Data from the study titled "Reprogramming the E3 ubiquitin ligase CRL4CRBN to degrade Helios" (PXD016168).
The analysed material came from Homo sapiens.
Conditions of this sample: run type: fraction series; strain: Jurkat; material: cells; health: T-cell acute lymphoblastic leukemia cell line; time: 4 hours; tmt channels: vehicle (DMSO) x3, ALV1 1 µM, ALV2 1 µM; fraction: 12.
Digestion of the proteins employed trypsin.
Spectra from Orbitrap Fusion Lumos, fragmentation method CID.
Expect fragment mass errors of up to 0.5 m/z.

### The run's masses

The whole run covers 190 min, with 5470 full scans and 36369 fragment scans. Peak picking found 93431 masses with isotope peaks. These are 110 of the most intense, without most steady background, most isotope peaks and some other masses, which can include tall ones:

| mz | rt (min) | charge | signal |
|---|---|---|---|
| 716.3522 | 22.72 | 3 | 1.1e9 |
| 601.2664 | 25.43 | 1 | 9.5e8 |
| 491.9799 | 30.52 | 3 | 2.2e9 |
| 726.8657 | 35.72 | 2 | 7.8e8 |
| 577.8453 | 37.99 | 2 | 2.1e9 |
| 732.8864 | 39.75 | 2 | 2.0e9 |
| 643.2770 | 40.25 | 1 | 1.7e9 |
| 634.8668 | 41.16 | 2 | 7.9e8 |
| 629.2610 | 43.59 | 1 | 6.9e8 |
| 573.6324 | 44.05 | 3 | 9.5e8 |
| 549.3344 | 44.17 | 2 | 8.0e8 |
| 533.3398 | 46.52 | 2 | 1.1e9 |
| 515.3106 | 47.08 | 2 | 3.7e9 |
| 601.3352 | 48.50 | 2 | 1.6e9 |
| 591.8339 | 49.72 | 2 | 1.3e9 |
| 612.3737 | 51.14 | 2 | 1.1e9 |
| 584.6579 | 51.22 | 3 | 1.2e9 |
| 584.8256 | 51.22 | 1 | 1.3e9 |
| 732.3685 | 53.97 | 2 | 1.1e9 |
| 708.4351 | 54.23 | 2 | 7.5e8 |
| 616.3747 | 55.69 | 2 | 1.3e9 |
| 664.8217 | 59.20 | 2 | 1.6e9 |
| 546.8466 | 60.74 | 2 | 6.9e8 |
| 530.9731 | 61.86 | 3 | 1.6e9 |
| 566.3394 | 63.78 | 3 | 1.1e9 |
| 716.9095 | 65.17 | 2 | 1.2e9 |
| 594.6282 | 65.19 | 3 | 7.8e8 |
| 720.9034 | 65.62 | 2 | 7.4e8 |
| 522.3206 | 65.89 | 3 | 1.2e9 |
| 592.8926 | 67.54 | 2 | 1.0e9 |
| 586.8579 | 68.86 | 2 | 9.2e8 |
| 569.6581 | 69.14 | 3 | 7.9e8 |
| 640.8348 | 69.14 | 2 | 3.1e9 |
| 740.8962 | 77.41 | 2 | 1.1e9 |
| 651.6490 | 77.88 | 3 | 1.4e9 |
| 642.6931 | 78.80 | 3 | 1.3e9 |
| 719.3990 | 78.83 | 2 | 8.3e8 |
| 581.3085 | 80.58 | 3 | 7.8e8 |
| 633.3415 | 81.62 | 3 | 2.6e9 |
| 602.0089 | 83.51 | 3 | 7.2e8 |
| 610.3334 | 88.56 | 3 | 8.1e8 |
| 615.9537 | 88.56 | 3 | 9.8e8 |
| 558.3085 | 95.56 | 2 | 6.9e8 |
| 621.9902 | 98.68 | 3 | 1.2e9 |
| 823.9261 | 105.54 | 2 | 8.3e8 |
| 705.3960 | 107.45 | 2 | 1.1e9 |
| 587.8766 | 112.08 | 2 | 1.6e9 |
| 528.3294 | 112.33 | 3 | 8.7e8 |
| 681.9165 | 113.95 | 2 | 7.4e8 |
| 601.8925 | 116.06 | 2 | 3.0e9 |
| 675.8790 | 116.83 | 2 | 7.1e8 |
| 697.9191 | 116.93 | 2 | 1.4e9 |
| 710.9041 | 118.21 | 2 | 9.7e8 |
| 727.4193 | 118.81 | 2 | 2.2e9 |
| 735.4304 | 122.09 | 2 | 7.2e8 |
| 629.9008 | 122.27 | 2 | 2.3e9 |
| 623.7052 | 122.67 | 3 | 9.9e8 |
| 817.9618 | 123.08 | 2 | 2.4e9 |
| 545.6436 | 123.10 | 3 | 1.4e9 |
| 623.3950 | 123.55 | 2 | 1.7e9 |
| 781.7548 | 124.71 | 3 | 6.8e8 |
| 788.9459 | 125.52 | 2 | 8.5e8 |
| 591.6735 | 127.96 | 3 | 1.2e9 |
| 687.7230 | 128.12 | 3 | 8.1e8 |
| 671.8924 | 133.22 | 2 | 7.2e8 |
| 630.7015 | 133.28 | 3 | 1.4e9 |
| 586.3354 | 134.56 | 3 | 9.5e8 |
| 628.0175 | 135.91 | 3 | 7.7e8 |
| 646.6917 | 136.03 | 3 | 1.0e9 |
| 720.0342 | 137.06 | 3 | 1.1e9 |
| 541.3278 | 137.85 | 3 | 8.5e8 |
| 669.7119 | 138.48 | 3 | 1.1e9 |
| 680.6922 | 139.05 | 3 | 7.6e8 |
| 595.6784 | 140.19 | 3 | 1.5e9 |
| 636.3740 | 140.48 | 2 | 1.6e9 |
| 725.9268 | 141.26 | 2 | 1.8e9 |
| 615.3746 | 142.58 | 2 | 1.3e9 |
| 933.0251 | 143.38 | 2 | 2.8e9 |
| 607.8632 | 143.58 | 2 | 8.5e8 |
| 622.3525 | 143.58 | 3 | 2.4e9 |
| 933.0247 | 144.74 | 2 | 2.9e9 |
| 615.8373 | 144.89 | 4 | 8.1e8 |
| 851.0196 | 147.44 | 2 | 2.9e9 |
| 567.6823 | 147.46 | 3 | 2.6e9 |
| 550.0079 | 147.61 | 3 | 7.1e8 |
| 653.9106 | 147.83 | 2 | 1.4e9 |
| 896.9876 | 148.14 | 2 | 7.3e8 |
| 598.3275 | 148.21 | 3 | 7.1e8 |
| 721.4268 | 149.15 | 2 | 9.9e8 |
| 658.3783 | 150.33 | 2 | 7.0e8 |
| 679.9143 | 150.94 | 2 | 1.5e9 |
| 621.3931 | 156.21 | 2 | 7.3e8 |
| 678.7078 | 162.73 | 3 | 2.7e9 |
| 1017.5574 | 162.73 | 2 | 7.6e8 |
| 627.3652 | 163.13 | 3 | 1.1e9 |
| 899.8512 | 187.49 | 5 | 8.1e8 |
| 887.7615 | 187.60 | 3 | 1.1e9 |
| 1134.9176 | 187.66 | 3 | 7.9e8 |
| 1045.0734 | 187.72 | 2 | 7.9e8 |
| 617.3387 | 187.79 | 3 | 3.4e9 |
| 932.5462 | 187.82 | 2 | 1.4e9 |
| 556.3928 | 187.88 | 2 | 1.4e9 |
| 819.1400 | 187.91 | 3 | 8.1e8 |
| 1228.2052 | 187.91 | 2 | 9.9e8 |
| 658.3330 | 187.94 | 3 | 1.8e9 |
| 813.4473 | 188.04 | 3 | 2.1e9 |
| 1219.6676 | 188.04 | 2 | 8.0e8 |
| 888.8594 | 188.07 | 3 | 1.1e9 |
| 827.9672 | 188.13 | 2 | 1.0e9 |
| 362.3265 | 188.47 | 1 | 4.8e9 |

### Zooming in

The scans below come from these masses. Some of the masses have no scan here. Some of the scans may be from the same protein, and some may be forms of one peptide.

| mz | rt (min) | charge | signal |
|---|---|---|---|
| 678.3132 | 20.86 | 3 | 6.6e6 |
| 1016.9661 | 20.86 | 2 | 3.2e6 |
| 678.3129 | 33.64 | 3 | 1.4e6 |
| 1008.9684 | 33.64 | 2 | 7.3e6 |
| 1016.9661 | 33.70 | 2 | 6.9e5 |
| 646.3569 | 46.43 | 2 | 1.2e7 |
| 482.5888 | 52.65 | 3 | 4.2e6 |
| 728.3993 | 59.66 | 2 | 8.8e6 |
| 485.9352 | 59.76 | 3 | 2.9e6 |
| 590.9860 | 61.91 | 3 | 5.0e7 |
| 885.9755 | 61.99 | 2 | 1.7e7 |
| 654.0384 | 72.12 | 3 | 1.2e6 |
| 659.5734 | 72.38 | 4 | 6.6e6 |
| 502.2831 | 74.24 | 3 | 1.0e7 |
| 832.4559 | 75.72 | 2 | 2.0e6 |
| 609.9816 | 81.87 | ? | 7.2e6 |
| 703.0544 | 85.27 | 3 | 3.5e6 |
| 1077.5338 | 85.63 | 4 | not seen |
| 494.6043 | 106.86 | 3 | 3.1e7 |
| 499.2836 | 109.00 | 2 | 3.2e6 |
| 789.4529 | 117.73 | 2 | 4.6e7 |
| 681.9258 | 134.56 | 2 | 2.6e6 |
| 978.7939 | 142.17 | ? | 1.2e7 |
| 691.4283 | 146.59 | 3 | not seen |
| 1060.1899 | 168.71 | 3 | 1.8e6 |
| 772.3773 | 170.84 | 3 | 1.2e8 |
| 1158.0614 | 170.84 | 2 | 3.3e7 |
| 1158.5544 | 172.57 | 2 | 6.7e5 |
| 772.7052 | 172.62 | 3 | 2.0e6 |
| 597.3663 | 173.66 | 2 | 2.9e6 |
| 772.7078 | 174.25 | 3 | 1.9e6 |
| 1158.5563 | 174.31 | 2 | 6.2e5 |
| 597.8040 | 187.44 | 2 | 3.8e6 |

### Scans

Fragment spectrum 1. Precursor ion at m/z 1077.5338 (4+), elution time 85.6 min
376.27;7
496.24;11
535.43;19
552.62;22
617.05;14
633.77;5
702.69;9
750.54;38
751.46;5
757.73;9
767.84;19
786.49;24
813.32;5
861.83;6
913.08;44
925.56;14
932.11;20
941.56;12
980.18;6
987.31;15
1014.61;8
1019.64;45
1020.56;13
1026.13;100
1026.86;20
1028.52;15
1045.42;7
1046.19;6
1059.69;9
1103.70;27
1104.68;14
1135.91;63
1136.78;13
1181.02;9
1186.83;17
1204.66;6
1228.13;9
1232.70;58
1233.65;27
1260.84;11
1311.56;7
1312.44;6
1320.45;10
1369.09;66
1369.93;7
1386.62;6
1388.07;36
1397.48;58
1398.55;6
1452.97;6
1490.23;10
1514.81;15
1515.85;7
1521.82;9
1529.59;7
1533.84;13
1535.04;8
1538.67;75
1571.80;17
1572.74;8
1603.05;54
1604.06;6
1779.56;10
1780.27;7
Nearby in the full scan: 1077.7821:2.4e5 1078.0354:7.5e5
Proposed sequence: [TMT6plex]-HEPYGQQYPGQGPPSGQPPYGGHQPGLYPQQPNYK[TMT6plex] (prob. 99%)
From: AT-rich interactive domain-containing protein 1B (ARID1B, Q8NFD5)
Interpreted peaks:
376.27 → y1
496.24 → b2
535.43 → b7++
552.62 → y7++
617.05 → b8++
750.54 → y4
751.46 → y4 M+1
757.73 → y18+++ or b11++
767.84 → y11++
786.49 → b12++
913.08 → y23+++
925.56 → b24+++
932.11 → y24+++
941.56 → b6
1014.61 → b27+++
1019.64 → b17++
1026.13 → y27+++
1103.70 → y7
1104.68 → y7 M+1
1135.91 → y18++
1186.83 → b31+++
1204.66 → a8
1228.13 → y20++
1232.70 → b8
1233.65 → b8 M+1
1320.45 → y22++
1369.09 → y23++
1386.62 → b10
1388.07 → b24++
1397.48 → y24++
1490.23 → y26++
1514.81 → b11
1529.59 → y27-H2O++
1533.84 → y11
1535.04 → y11 M+1
1538.67 → y27++
1571.80 → b12
1572.74 → b12 M+1
1603.05 → b28++
1779.56 → b31++

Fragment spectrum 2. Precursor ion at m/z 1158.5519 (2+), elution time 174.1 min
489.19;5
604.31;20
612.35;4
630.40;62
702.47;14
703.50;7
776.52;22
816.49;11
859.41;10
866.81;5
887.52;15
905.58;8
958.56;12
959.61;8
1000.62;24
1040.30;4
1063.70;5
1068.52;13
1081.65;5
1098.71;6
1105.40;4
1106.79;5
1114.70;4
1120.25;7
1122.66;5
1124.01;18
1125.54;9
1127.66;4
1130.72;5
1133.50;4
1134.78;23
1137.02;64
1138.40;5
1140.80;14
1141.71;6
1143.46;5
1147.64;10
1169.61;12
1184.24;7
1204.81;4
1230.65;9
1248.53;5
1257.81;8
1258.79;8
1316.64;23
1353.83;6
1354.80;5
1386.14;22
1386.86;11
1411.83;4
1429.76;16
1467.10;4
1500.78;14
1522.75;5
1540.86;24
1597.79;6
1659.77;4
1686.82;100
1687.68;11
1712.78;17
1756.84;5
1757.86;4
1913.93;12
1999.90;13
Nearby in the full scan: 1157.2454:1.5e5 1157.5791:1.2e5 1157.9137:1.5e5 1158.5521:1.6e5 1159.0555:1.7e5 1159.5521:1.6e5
Proposed sequence: [TMT6plex]-SPTDWALFTYEGN[Deamidated]SNDIR (prob. 95%)
From: Drebrin-like protein (DBNL, Q9UJU6)
Interpreted peaks:
604.31 → y5
612.35 → b4-H2O
630.40 → b4
702.47 → y6-NH3
703.50 → y6-NH3 M+1
776.52 → y7
816.49 → b5
859.41 → a6
887.52 → b6
905.58 → y8
1000.62 → b7
1068.52 → y9
1147.64 → b8
1169.61 → y10
1230.65 → b9-H2O
1316.64 → y11
1411.83 → b10
1429.76 → y12
1500.78 → y13
1522.75 → b11-H2O
1540.86 → b11
1597.79 → b12
1686.82 → y14
1687.68 → y14 M+1
1712.78 → b13
1913.93 → b15
1999.90 → y17

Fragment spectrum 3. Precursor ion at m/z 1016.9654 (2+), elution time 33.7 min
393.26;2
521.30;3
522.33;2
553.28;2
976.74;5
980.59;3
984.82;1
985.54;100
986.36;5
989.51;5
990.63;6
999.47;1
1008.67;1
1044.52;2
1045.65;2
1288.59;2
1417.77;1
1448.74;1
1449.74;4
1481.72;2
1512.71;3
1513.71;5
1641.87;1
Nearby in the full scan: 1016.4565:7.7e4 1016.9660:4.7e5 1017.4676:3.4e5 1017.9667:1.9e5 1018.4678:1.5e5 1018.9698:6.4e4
Proposed sequence: [TMT6plex]-YQPQQDM[Oxidation]SQEGYGTR (prob. 90%)
From: AT-rich interactive domain-containing protein 1B (ARID1B, Q8NFD5)
Interpreted peaks:
393.26 → b1
521.30 → b2
522.33 → b2 M+1
553.28 → y5
989.51 → b6
1044.52 → y9
1512.71 → y13

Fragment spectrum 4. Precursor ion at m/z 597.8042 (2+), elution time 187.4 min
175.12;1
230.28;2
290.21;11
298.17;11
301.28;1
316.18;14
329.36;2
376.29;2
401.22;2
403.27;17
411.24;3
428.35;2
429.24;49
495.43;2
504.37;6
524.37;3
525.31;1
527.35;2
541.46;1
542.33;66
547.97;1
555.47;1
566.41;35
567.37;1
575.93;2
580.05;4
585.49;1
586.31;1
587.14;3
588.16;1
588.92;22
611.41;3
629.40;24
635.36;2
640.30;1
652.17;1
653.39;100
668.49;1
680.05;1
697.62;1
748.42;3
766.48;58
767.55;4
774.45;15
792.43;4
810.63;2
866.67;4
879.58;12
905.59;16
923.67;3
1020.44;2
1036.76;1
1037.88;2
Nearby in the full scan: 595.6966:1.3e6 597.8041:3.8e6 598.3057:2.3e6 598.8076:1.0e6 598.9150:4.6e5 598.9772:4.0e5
Proposed sequence: no peptide assigned

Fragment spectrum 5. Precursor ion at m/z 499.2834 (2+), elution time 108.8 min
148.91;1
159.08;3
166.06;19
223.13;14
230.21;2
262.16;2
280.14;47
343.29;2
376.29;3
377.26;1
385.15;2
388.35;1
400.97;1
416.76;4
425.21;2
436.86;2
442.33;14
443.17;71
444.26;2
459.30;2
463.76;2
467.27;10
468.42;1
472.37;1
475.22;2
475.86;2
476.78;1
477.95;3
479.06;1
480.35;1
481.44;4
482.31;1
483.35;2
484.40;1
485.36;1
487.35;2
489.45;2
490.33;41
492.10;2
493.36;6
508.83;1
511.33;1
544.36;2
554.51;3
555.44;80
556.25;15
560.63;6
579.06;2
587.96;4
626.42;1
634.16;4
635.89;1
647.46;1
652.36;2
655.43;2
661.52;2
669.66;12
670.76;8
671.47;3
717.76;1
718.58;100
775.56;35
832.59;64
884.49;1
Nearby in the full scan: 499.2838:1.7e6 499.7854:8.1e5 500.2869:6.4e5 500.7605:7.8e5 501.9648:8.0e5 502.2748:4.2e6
Proposed sequence: [TMT6plex]-LVIYGGM[Oxidation] (prob. 99%)
From: Host cell factor 1 (HCFC1, P51610)
Interpreted peaks:
166.06 → y1
223.13 → y2
262.16 → y3-H2O
280.14 → y3
442.33 → b2
443.17 → y4
444.26 → y4 M+1
490.33 → precursor-H2O++
555.44 → b3
556.25 → y5
718.58 → b4
775.56 → b5
832.59 → b6

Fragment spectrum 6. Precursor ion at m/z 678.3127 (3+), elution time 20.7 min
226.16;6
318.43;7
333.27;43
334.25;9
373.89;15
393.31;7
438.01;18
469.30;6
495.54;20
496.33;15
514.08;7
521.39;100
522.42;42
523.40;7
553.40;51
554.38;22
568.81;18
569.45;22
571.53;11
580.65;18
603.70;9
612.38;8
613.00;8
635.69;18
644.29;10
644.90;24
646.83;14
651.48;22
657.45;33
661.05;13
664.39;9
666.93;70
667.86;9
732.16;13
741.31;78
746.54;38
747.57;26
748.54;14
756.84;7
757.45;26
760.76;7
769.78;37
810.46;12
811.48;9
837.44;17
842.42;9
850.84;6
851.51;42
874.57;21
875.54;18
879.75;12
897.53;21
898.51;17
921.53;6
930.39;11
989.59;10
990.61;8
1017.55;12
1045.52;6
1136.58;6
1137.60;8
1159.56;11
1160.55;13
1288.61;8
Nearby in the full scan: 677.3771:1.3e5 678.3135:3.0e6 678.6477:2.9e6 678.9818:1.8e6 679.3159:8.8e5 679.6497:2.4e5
The same neutral mass as scan 3, in a different charge state, but 13 min earlier. The peaks in common include that scan's b1, b2, b6 and y5.
Proposed sequence: [TMT6plex]-YQPQQDM[Oxidation]SQEGYGTR (prob. 99%)
From: AT-rich interactive domain-containing protein 1B (ARID1B, Q8NFD5)
Interpreted peaks:
333.27 → y3
393.31 → b1
438.01 → b5++
495.54 → b6++
496.33 → y4
521.39 → b2
522.42 → b2 M+1
553.40 → y5
554.38 → y5 M+1
568.81 → b7++
580.65 → y10++
612.38 → b8++
644.29 → y11++
664.39 → y6-H2O
732.16 → b10-H2O++
741.31 → b10++
746.54 → b4
756.84 → y13++
769.78 → b11++
810.46 → y7
850.84 → b12++
874.57 → b5
879.75 → b13++
897.53 → y8
989.59 → b6
1136.58 → b7
1159.56 → y10

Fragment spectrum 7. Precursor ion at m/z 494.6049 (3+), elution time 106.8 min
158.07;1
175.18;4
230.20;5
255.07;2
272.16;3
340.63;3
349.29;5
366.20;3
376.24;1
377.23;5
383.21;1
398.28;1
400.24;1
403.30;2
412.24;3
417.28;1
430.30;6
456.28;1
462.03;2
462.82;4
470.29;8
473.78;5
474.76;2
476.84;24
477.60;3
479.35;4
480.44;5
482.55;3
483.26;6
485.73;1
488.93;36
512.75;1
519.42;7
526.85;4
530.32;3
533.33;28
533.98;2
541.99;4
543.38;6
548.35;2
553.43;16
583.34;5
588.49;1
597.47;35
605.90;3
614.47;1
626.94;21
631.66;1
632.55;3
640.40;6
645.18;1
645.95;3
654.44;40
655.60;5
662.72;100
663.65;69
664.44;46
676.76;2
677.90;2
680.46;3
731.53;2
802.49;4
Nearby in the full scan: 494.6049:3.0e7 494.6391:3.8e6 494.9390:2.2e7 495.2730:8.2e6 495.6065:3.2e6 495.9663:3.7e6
Proposed sequence: unidentified

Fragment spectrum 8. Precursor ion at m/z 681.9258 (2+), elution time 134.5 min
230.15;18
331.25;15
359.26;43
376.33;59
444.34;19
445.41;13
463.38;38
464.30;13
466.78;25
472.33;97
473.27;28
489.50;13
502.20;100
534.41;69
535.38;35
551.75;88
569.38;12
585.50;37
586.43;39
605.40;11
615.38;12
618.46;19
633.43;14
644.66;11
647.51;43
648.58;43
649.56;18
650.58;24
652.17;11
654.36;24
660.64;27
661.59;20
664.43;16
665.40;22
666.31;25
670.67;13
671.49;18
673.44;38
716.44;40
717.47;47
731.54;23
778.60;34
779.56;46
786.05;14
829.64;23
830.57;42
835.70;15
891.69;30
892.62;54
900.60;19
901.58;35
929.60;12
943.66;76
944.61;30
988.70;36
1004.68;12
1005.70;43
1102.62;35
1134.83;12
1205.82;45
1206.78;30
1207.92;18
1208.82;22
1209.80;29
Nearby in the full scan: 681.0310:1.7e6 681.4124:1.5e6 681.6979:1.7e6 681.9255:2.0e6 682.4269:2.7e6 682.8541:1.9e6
Proposed sequence: [TMT6plex]-EILMIASK[TMT6plex] (prob. 99%)
From: Protein SPT2 homolog (SPTY2D1, Q68D10)
Interpreted peaks:
331.25 → a1
359.26 → b1
376.33 → y1
444.34 → a2
463.38 → y2
464.30 → y2 M+1
472.33 → b2
473.27 → b2 M+1
534.41 → y3
585.50 → b3
647.51 → y4
716.44 → b4
778.60 → y5
829.64 → b5
891.69 → y6
900.60 → b6
1004.68 → y7

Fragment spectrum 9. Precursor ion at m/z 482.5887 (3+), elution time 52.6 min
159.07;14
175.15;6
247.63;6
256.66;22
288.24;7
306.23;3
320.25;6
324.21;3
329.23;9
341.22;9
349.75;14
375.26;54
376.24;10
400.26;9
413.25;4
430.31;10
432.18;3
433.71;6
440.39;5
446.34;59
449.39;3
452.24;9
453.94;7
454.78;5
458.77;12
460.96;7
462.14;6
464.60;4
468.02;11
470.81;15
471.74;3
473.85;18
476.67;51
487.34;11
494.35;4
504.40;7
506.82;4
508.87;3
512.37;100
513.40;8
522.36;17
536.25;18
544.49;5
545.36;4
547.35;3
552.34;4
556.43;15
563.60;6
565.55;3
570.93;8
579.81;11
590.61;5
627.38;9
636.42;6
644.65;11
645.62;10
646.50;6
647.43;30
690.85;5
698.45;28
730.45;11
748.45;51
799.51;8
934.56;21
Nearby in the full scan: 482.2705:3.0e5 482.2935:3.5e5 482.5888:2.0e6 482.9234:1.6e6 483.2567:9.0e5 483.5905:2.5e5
Proposed sequence: [TMT6plex]-SLGC[Carbamidomethyl]TWHSLR (prob. 99%)
From: Interferon-inducible double-stranded RNA-dependent protein kinase activator A (PRKRA, O75569)
Interpreted peaks:
159.07 → W immonium
175.15 → y1
256.66 → y4++
288.24 → y2
349.75 → y5++
375.26 → y3
376.24 → y3 M+1
400.26 → y6++
430.31 → b2
458.77 → b6-H2O++
468.02 → b6++
476.67 → precursor-H2O+++
487.34 → b3
494.35 → y4-H2O
508.87 → y8++
512.37 → y4
513.40 → y4 M+1
536.25 → b7++
556.43 → y9-H2O++
565.55 → y9++
579.81 → b8++
627.38 → b9-H2O++
636.42 → b9++
647.43 → b4
698.45 → y5
730.45 → b5-H2O
748.45 → b5
799.51 → y6
934.56 → b6

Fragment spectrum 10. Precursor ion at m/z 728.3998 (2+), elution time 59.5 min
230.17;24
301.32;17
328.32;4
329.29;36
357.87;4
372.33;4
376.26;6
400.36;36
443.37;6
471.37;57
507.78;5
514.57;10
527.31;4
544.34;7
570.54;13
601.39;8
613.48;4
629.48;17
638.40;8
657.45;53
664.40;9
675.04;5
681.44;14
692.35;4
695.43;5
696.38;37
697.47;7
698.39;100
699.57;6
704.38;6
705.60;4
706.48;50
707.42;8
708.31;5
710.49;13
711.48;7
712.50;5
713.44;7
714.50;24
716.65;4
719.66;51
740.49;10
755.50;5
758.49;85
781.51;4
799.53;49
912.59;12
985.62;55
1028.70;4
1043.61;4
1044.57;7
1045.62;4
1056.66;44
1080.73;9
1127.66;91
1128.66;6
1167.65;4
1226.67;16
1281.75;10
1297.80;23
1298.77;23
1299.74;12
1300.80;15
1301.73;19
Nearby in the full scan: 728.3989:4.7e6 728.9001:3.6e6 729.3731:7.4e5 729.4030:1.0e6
Proposed sequence: [TMT6plex]-VAAWTPGPASNR (prob. 99%)
From: Tonsoku-like protein (TONSL, Q96HA7)
Interpreted peaks:
301.32 → a1
329.29 → b1
372.33 → a2
376.26 → y3
400.36 → b2
443.37 → a3
471.37 → b3
527.31 → y5-NH3
544.34 → y5
601.39 → y6
629.48 → a4
657.45 → b4
681.44 → y7-NH3
698.39 → y7
699.57 → y7 M+1
719.66 → precursor-H2O++
740.49 → b5-H2O
758.49 → b5
781.51 → y8-H2O
799.53 → y8
912.59 → b7
985.62 → y9
1056.66 → y10
1080.73 → b9
1127.66 → y11
1128.66 → y11 M+1
1167.65 → b10
1281.75 → b11

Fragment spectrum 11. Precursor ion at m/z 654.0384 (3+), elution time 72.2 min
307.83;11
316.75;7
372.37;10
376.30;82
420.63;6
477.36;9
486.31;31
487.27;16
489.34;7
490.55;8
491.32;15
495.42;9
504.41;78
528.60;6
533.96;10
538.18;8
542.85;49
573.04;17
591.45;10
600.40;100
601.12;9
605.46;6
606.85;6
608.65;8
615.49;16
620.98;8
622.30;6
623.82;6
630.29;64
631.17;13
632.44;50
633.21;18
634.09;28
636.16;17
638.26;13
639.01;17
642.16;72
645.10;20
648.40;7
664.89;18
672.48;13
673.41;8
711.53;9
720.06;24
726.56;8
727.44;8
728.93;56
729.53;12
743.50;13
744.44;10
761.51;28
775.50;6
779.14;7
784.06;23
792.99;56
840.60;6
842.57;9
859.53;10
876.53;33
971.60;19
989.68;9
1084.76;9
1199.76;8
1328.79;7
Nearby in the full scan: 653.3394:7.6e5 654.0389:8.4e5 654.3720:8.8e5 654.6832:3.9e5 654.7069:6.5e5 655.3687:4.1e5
Proposed sequence: K[TMT6plex]LEELELDEQQK[TMT6plex] (prob. 90%) / [TMT6plex]-KLEELELDEQQK[TMT6plex] (prob. 5%)
From: Dual specificity mitogen-activated protein kinase kinase 2 (MAP2K2, P36507)
Interpreted peaks for the first candidate:
316.75 → y3++
376.30 → y1
477.36 → b6-H2O++
486.31 → b6++
495.42 → y6++
504.41 → y2
533.96 → b7-H2O++
542.85 → b7++
591.45 → b8-H2O++
600.40 → b3 or b8++
615.49 → y3-NH3
632.44 → y3
648.40 → precursor-H2O+++
664.89 → b9++
711.53 → b4-H2O
720.06 → b10-H2O++
728.93 → b10++
729.53 → b4
743.50 → y4-H2O
761.51 → y4
784.06 → b11-H2O++
792.99 → b11++
842.57 → b5
859.53 → y5-NH3
876.53 → y5
971.60 → b6
989.68 → y6
1084.76 → b7
1199.76 → b8
1328.79 → b9

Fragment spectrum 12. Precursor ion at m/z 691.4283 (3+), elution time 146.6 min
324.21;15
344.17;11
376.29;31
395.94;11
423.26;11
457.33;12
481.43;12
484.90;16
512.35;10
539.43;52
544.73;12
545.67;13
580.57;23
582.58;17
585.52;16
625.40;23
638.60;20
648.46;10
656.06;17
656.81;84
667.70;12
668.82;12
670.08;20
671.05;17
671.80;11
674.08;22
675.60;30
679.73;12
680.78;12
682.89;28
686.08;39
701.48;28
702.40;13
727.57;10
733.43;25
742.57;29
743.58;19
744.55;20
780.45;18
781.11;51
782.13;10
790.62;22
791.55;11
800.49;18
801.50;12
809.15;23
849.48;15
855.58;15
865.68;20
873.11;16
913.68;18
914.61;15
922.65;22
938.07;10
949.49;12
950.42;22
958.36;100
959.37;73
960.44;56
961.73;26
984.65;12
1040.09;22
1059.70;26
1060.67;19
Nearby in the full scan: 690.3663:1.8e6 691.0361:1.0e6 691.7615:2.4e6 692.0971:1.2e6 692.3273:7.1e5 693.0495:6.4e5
Proposed sequence: [TMT6plex]-EEVVGVAQAINK[TMT6plex]K[TMT6plex] (prob. 60%) / other (prob. 40%)
From: cGMP-specific 3',5'-cyclic phosphodiesterase (PDE5A, O76074), if the peptide is right
Interpreted peaks:
376.29 → y1
457.33 → b7++
580.57 → y6++
733.43 → y2

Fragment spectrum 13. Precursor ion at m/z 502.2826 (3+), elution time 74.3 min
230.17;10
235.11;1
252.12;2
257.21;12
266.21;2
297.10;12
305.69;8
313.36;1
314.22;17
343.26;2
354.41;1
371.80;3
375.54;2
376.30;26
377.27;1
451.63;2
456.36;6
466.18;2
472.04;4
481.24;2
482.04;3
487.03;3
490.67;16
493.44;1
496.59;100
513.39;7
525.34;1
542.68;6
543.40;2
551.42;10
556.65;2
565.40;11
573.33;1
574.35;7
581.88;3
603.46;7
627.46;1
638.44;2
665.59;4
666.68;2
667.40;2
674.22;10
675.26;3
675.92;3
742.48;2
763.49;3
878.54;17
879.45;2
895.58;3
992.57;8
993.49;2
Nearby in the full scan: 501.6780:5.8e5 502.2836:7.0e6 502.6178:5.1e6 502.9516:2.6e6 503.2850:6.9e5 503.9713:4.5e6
Proposed sequence: [TMT6plex]-LLFC[Carbamidomethyl]DNHK[TMT6plex] (prob. 99%)
From: Enhancer of mRNA-decapping protein 4 (EDC4, Q6P2E9)
Interpreted peaks:
257.21 → y2++
314.22 → y3++
371.80 → y4++
376.30 → y1
377.27 → y1 M+1
456.36 → b2
496.59 → precursor-H2O+++
513.39 → y2
565.40 → b7++
581.88 → y7++
603.46 → b3
742.48 → y4
763.49 → b4
878.54 → b5
879.45 → b5 M+1
992.57 → b6
993.49 → b6 M+1

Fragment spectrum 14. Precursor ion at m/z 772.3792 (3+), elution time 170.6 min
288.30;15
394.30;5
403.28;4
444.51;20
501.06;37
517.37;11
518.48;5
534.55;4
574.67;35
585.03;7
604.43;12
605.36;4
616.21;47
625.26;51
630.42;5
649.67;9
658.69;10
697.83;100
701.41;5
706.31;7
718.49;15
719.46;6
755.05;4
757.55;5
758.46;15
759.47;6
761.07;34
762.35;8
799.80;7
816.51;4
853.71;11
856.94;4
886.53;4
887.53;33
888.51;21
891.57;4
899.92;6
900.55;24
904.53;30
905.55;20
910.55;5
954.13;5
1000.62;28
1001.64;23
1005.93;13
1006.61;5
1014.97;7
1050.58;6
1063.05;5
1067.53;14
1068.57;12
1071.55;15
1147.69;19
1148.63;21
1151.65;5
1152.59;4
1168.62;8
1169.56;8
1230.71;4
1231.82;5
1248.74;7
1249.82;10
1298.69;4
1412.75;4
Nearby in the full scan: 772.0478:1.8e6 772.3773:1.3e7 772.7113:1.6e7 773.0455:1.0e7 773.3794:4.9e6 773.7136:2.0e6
Compared with scan 2, this peptide measures about 0.97 Da lighter. Recurring here: scan 2's b4, b5, b6, b7, b8 and y5.
Proposed sequence: [TMT6plex]-SPTDWALFTYEGNSNDIR (prob. 99%)
From: Drebrin-like protein (DBNL, Q9UJU6)
Interpreted peaks:
288.30 → y2
403.28 → y3
444.51 → b6++
501.06 → b7++
517.37 → y4
518.48 → y4 M+1
534.55 → y9++
574.67 → b8++
585.03 → y10++
604.43 → y5
605.36 → y5 M+1
616.21 → b9-H2O++
625.26 → b9++
630.42 → b4
658.69 → y11++
701.41 → y6-NH3
718.49 → y6
719.46 → y6 M+1
758.46 → y7-NH3
759.47 → y7-NH3 M+1
816.51 → b5
886.53 → y8-H2O
887.53 → b6
888.51 → b6 M+1
899.92 → b14++
904.53 → y8
905.55 → y8 M+1
1000.62 → b7
1067.53 → y9
1147.69 → b8
1168.62 → y10
1230.71 → b9-H2O
1248.74 → b9
1298.69 → y11-NH3

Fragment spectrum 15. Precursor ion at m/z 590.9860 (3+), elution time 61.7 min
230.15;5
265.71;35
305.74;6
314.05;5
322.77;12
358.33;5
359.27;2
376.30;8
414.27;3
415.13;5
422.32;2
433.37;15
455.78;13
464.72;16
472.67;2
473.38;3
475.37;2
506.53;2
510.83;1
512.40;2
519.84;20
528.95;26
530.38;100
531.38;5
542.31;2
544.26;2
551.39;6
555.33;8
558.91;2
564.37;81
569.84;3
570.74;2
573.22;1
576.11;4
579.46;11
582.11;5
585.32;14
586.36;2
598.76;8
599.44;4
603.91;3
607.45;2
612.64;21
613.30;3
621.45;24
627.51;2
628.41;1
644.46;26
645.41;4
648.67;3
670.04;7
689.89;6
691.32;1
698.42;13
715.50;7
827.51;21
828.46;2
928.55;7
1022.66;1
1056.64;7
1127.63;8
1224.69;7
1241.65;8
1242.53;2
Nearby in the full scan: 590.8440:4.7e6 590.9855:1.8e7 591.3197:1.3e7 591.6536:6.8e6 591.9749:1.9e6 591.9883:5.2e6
Proposed sequence: [TMT6plex]-SYAFETQANPGK[TMT6plex] (prob. 99%)
From: Rho GTPase-activating protein 30 (ARHGAP30, Q7Z6I6)
Interpreted peaks:
265.71 → y3++
322.77 → y4++
376.30 → y1
422.32 → y6++
433.37 → y2
455.78 → b6-H2O++
464.72 → b6++
512.40 → y3-H2O
519.84 → b7-H2O++
528.95 → b7++
530.38 → y3
531.38 → y3 M+1
551.39 → b3
555.33 → b8-H2O++
564.37 → b8++
585.32 → precursor-H2O+++
612.64 → b9-H2O++
621.45 → b9++
644.46 → y4
645.41 → y4 M+1
670.04 → b10++
698.42 → b4 or b11++
715.50 → y5
827.51 → b5
828.46 → b5 M+1
928.55 → b6
1127.63 → b8
1241.65 → b9
1242.53 → b9 M+1

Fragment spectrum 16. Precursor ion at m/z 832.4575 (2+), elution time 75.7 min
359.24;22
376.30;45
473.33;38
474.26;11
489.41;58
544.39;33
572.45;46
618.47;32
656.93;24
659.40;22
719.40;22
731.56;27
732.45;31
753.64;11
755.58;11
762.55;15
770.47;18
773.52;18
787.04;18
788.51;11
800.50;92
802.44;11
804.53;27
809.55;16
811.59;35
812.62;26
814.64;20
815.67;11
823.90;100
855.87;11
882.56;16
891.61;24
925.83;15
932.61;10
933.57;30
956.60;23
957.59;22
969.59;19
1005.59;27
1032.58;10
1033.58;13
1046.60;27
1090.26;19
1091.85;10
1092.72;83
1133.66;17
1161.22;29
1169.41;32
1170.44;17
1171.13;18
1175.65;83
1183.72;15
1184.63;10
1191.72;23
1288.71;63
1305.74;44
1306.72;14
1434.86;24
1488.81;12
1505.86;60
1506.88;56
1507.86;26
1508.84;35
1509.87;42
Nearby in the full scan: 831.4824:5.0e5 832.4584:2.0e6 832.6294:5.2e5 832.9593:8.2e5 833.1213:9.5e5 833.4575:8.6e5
Proposed sequence: [TMT6plex]-ENVSNC[Carbamidomethyl]IQ[Deamidated]LK[TMT6plex] (prob. 99%)
From: Malignant T-cell-amplified sequence 1 (MCTS1, Q9ULC4)
Interpreted peaks:
359.24 → b1
376.30 → y1
473.33 → b2
474.26 → b2 M+1
489.41 → y2
544.39 → a3
572.45 → b3
618.47 → y3
659.40 → b4
731.56 → y4
773.52 → b5
823.90 → precursor-H2O++
891.61 → y5
933.57 → b6
1005.59 → y6
1046.60 → b7
1092.72 → y7
1175.65 → b8
1191.72 → y8
1288.71 → b9
1305.74 → y9
1306.72 → y9 M+1

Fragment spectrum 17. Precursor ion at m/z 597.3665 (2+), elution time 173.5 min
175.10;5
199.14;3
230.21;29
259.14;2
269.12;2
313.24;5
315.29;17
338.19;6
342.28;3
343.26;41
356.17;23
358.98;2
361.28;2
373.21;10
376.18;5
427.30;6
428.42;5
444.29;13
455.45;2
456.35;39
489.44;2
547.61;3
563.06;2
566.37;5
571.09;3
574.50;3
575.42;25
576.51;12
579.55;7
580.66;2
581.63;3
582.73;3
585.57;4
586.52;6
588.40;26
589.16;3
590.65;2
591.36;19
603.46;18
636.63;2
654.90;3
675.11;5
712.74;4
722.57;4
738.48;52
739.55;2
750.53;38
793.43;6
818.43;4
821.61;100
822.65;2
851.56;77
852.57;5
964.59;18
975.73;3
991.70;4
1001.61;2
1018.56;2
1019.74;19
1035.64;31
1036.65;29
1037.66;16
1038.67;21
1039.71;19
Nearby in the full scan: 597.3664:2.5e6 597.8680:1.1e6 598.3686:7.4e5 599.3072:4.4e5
Proposed sequence: [TMT6plex]-LLFFAPTR (prob. 99%)
From: Induced myeloid leukemia cell differentiation protein Mcl-1 (MCL1, Q07820)
Interpreted peaks:
175.10 → y1
259.14 → y2-NH3
315.29 → a1
343.26 → b1
356.17 → y3-NH3
373.21 → y3
427.30 → y4-NH3
444.29 → y4
456.35 → b2
575.42 → a3
585.57 → b3-H2O
588.40 → precursor-H2O++
591.36 → y5
603.46 → b3
722.57 → a4
738.48 → y6
739.55 → y6 M+1
750.53 → b4
821.61 → b5
822.65 → b5 M+1
851.56 → y7
852.57 → y7 M+1
991.70 → a7
1001.61 → b7-H2O
1019.74 → b7

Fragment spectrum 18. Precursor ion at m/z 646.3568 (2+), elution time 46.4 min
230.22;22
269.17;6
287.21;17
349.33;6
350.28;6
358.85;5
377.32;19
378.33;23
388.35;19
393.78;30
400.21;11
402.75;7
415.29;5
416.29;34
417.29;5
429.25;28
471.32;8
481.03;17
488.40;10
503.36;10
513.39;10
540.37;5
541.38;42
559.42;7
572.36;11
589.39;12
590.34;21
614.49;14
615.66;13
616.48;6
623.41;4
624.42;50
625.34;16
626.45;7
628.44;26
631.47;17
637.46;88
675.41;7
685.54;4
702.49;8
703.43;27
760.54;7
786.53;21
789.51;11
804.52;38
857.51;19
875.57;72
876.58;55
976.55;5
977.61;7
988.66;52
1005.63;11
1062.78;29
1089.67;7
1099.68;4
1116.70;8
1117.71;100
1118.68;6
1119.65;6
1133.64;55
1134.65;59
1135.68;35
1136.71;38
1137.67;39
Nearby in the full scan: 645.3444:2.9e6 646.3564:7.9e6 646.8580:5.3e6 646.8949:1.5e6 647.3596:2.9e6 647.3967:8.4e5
Proposed sequence: [TMT6plex]-GESSLTALER (prob. 99%)
From: Cell division cycle-associated protein 2 (CDCA2, Q69YH5)
Interpreted peaks:
287.21 → b1 or y2-NH3
388.35 → a2
400.21 → y3-NH3
416.29 → b2
417.29 → y3
471.32 → y4-NH3
488.40 → y4
503.36 → b3
572.36 → b4-H2O or y5-NH3
589.39 → y5
590.34 → b4
637.46 → precursor-H2O++
675.41 → a5
702.49 → y6
703.43 → b5
786.53 → b6-H2O
789.51 → y7
804.52 → b6
857.51 → b7-H2O
875.57 → b7
876.58 → y8
988.66 → b8
1005.63 → y9
1089.67 → a9
1099.68 → b9-H2O
1117.71 → b9
1118.68 → b9 M+1

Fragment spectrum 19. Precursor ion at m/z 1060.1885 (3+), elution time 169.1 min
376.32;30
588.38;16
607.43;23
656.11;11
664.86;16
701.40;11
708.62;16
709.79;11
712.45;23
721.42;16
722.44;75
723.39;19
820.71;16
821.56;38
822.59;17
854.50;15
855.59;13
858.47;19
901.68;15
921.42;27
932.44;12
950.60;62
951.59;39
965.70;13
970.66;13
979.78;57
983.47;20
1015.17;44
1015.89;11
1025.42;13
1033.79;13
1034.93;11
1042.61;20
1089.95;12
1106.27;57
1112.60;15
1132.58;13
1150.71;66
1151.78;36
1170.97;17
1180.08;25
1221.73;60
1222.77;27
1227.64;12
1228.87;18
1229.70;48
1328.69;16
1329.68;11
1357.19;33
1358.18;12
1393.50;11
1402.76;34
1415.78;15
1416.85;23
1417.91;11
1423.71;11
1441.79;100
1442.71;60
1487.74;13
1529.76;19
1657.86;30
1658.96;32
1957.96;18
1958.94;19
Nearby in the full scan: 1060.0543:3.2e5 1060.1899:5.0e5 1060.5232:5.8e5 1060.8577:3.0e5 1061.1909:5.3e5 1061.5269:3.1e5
Proposed sequence: [TMT6plex]-AGGYYLEEDTLSEGSGVASLEVDC[Carbamidomethyl]AK[TMT6plex] (prob. 99%)
From: Rho GTPase-activating protein 30 (ARHGAP30, Q7Z6I6)
Interpreted peaks:
376.32 → y1
607.43 → y3
664.86 → b10++
721.42 → b11++
722.44 → y4
723.39 → y4 M+1
820.71 → b13-H2O++
821.56 → y5
822.59 → y5 M+1
854.50 → b6
901.68 → b15++
950.60 → y6
951.59 → y6 M+1
970.66 → b17-H2O++
979.78 → b17++
983.47 → b7
1015.17 → b18++
1106.27 → b20-H2O++
1112.60 → b8
1132.58 → y8-H2O
1150.71 → y8
1151.78 → y8 M+1
1221.73 → y9
1222.77 → y9 M+1
1227.64 → b9
1328.69 → b10
1329.68 → b10 M+1
1393.50 → b25-H2O++
1423.71 → b11-H2O
1441.79 → b11
1442.71 → b11 M+1
1657.86 → b13
1658.96 → b13 M+1
1957.96 → b17
1958.94 → b17 M+1

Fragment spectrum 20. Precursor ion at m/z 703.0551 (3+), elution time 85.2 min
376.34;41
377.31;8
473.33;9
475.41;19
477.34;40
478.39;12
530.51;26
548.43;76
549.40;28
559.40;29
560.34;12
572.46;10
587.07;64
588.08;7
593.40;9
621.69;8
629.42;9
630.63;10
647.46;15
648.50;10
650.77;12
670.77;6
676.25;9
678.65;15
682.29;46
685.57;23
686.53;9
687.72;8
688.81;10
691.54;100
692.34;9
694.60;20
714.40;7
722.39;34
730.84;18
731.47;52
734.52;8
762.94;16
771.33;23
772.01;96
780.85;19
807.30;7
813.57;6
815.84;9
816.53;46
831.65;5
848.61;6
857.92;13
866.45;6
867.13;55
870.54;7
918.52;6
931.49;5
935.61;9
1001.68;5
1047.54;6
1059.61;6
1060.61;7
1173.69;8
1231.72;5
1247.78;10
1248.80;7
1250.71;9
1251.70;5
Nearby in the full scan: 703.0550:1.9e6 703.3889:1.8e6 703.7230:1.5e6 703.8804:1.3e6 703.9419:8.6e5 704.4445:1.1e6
Proposed sequence: [TMT6plex]-SLEPM[Oxidation]AGQLSNSVATK[TMT6plex] (prob. 99%)
From: Enhancer of mRNA-decapping protein 4 (EDC4, Q6P2E9)
Interpreted peaks:
376.34 → y1
377.31 → y1 M+1
477.34 → y2
478.39 → y2 M+1
530.51 → b8++
548.43 → y3
549.40 → y3 M+1
559.40 → b3
560.34 → b3 M+1
587.07 → b9++
629.42 → y4-H2O
630.63 → b10++
647.46 → y4
730.84 → b12++
734.52 → y5
780.85 → b13++
815.84 → b14++
848.61 → y6
866.45 → b15++
918.52 → y7-NH3
931.49 → b7
935.61 → y7
1059.61 → b8

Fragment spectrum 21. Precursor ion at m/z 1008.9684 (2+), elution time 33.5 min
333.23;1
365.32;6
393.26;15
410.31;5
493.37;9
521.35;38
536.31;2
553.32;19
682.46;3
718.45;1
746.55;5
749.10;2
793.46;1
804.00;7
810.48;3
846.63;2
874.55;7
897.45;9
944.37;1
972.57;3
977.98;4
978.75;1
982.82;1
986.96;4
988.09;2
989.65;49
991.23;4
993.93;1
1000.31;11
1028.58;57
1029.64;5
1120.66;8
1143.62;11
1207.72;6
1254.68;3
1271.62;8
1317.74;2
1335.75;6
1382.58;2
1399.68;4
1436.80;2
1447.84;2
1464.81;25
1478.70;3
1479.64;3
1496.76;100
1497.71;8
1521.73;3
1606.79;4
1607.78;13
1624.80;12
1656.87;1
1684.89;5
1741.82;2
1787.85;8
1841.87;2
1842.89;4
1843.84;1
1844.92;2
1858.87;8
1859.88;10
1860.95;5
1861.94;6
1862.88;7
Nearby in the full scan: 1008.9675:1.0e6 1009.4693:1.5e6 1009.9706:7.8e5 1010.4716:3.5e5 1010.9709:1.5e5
Relative to scan 3, this peptide measures about 15.99 Da lighter. Shared peaks include that scan's b1, b2, b6 and y5. Moved by the same mass: scan 3's y9 to 1028.58, y13 to 1496.76.
Proposed sequence: [TMT6plex]-YQPQQDMSQEGYGTR (prob. 99%)
From: AT-rich interactive domain-containing protein 1B (ARID1B, Q8NFD5)
Interpreted peaks:
333.23 → y3
365.32 → a1
393.26 → b1
493.37 → a2
521.35 → b2
536.31 → y5-NH3
553.32 → y5
682.46 → y6
746.55 → b4
793.46 → y7-NH3
804.00 → y14-H2O++
810.48 → y7
874.55 → b5
897.45 → y8
972.57 → b6-NH3
989.65 → b6
1000.31 → precursor-H2O++
1028.58 → y9
1029.64 → y9 M+1
1120.66 → b7
1143.62 → y10
1207.72 → b8
1254.68 → y11-NH3
1271.62 → y11
1317.74 → b9-H2O
1335.75 → b9
1399.68 → y12
1464.81 → b10
1478.70 → y13-H2O
1496.76 → y13
1497.71 → y13 M+1
1521.73 → b11
1606.79 → y14-H2O
1607.78 → y14-NH3
1624.80 → y14
1684.89 → b12
1741.82 → b13
1842.89 → b14
1843.84 → b14 M+1

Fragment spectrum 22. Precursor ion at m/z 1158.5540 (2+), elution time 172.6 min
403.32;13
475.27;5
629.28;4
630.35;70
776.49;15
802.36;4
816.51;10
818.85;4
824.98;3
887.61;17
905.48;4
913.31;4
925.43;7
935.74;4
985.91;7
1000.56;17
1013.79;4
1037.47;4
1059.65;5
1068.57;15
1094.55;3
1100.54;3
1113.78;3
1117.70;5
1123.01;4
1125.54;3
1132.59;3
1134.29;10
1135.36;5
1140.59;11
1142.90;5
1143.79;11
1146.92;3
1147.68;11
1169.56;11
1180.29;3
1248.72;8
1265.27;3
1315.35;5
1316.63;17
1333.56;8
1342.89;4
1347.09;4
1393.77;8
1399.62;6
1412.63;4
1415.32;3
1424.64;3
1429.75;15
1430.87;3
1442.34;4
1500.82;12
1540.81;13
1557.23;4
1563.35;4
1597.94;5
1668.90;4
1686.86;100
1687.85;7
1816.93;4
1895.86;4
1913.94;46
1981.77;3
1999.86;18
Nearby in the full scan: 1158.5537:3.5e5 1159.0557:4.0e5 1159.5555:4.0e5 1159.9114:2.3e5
Same precursor as scan 2. A modification may sit on another residue here, which would move the fragments between the two sites. Shared peaks include scan 2's y8, y9, y10, y11, y12, y13, y14 and y17.
Proposed sequence: [TMT6plex]-SPTDWALFTYEGNSN[Deamidated]DIR (prob. 95%)
From: Drebrin-like protein (DBNL, Q9UJU6)
Interpreted peaks:
403.32 → y3
630.35 → b4
776.49 → y7
816.51 → b5
887.61 → b6
905.48 → y8
1000.56 → b7 or y17++
1068.57 → y9
1147.68 → b8
1169.56 → y10
1248.72 → b9
1316.63 → y11
1393.77 → b10-H2O
1412.63 → y12-NH3
1429.75 → y12
1430.87 → y12 M+1
1500.82 → y13
1540.81 → b11
1597.94 → b12
1668.90 → y14-H2O
1686.86 → y14
1687.85 → y14 M+1
1895.86 → b15-H2O
1913.94 → b15
1999.86 → y17

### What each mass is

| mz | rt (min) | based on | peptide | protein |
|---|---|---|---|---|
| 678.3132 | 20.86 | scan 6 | [TMT6plex]-YQPQQDM[Oxidation]SQEGYGTR | ARID1B |
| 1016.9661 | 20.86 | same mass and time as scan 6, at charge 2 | [TMT6plex]-YQPQQDM[Oxidation]SQEGYGTR | ARID1B |
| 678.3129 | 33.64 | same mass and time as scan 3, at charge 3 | [TMT6plex]-YQPQQDM[Oxidation]SQEGYGTR | ARID1B |
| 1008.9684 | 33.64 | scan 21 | [TMT6plex]-YQPQQDMSQEGYGTR | ARID1B |
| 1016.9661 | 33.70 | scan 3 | [TMT6plex]-YQPQQDM[Oxidation]SQEGYGTR | ARID1B |
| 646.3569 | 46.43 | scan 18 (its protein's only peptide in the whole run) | [TMT6plex]-GESSLTALER | CDCA2 (rests on one peptide) |
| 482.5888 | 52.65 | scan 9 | [TMT6plex]-SLGC[Carbamidomethyl]TWHSLR | PRKRA |
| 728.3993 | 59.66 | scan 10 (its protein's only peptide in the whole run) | [TMT6plex]-VAAWTPGPASNR | TONSL (rests on one peptide) |
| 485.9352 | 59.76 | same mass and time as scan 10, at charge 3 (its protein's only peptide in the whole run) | [TMT6plex]-VAAWTPGPASNR | TONSL (rests on one peptide) |
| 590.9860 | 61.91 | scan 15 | [TMT6plex]-SYAFETQANPGK[TMT6plex] | ARHGAP30 |
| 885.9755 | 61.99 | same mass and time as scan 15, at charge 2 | [TMT6plex]-SYAFETQANPGK[TMT6plex] | ARHGAP30 |
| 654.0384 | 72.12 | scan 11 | K[TMT6plex]LEELELDEQQK[TMT6plex] (site uncertain) | MAP2K2 |
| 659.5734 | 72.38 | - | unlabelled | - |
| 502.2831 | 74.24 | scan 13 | [TMT6plex]-LLFC[Carbamidomethyl]DNHK[TMT6plex] | EDC4 |
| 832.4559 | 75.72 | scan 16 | [TMT6plex]-ENVSNC[Carbamidomethyl]IQ[Deamidated]LK[TMT6plex] | MCTS1 |
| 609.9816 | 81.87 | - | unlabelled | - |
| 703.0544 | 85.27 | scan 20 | [TMT6plex]-SLEPM[Oxidation]AGQLSNSVATK[TMT6plex] | EDC4 |
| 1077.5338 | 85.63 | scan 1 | [TMT6plex]-HEPYGQQYPGQGPPSGQPPYGGHQPGLYPQQPNYK[TMT6plex] | ARID1B |
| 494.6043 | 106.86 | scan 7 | unlabelled | - |
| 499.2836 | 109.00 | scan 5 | [TMT6plex]-LVIYGGM[Oxidation] | HCFC1 |
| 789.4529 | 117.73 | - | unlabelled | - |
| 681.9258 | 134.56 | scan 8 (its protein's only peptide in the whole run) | [TMT6plex]-EILMIASK[TMT6plex] | SPTY2D1 (rests on one peptide) |
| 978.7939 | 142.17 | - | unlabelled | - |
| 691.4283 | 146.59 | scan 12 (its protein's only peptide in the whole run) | [TMT6plex]-EEVVGVAQAINK[TMT6plex]K[TMT6plex] (uncertain) | PDE5A, if the peptide is right (rests on one peptide) |
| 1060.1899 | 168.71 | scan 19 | [TMT6plex]-AGGYYLEEDTLSEGSGVASLEVDC[Carbamidomethyl]AK[TMT6plex] | ARHGAP30 |
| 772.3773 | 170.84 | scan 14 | [TMT6plex]-SPTDWALFTYEGNSNDIR | DBNL |
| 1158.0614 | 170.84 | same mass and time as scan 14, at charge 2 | [TMT6plex]-SPTDWALFTYEGNSNDIR | DBNL |
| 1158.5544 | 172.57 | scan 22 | [TMT6plex]-SPTDWALFTYEGNSN[Deamidated]DIR | DBNL |
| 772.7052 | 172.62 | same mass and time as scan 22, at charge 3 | [TMT6plex]-SPTDWALFTYEGNSN[Deamidated]DIR | DBNL |
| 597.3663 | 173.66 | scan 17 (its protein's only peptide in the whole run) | [TMT6plex]-LLFFAPTR | MCL1 (rests on one peptide) |
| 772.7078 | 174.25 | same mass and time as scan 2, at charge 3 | [TMT6plex]-SPTDWALFTYEGN[Deamidated]SNDIR | DBNL |
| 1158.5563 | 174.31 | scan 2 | [TMT6plex]-SPTDWALFTYEGN[Deamidated]SNDIR | DBNL |
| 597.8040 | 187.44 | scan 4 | unlabelled | - |

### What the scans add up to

- Scans 1, 3, 6 and 21: 2 peptides of AT-rich interactive domain-containing protein 1B (ARID1B, Q8NFD5). These scans cover residues 708-722 and 1409-1443 of its 2319 residues.
- Scans 13 and 20: 2 peptides of Enhancer of mRNA-decapping protein 4 (EDC4, Q6P2E9). These scans cover residues 351-358 and 1058-1073 of its 1401 residues.
- Scans 15 and 19: 2 peptides of Rho GTPase-activating protein 30 (ARHGAP30, Q7Z6I6). These scans cover residues 851-876 and 1086-1097 of its 1101 residues.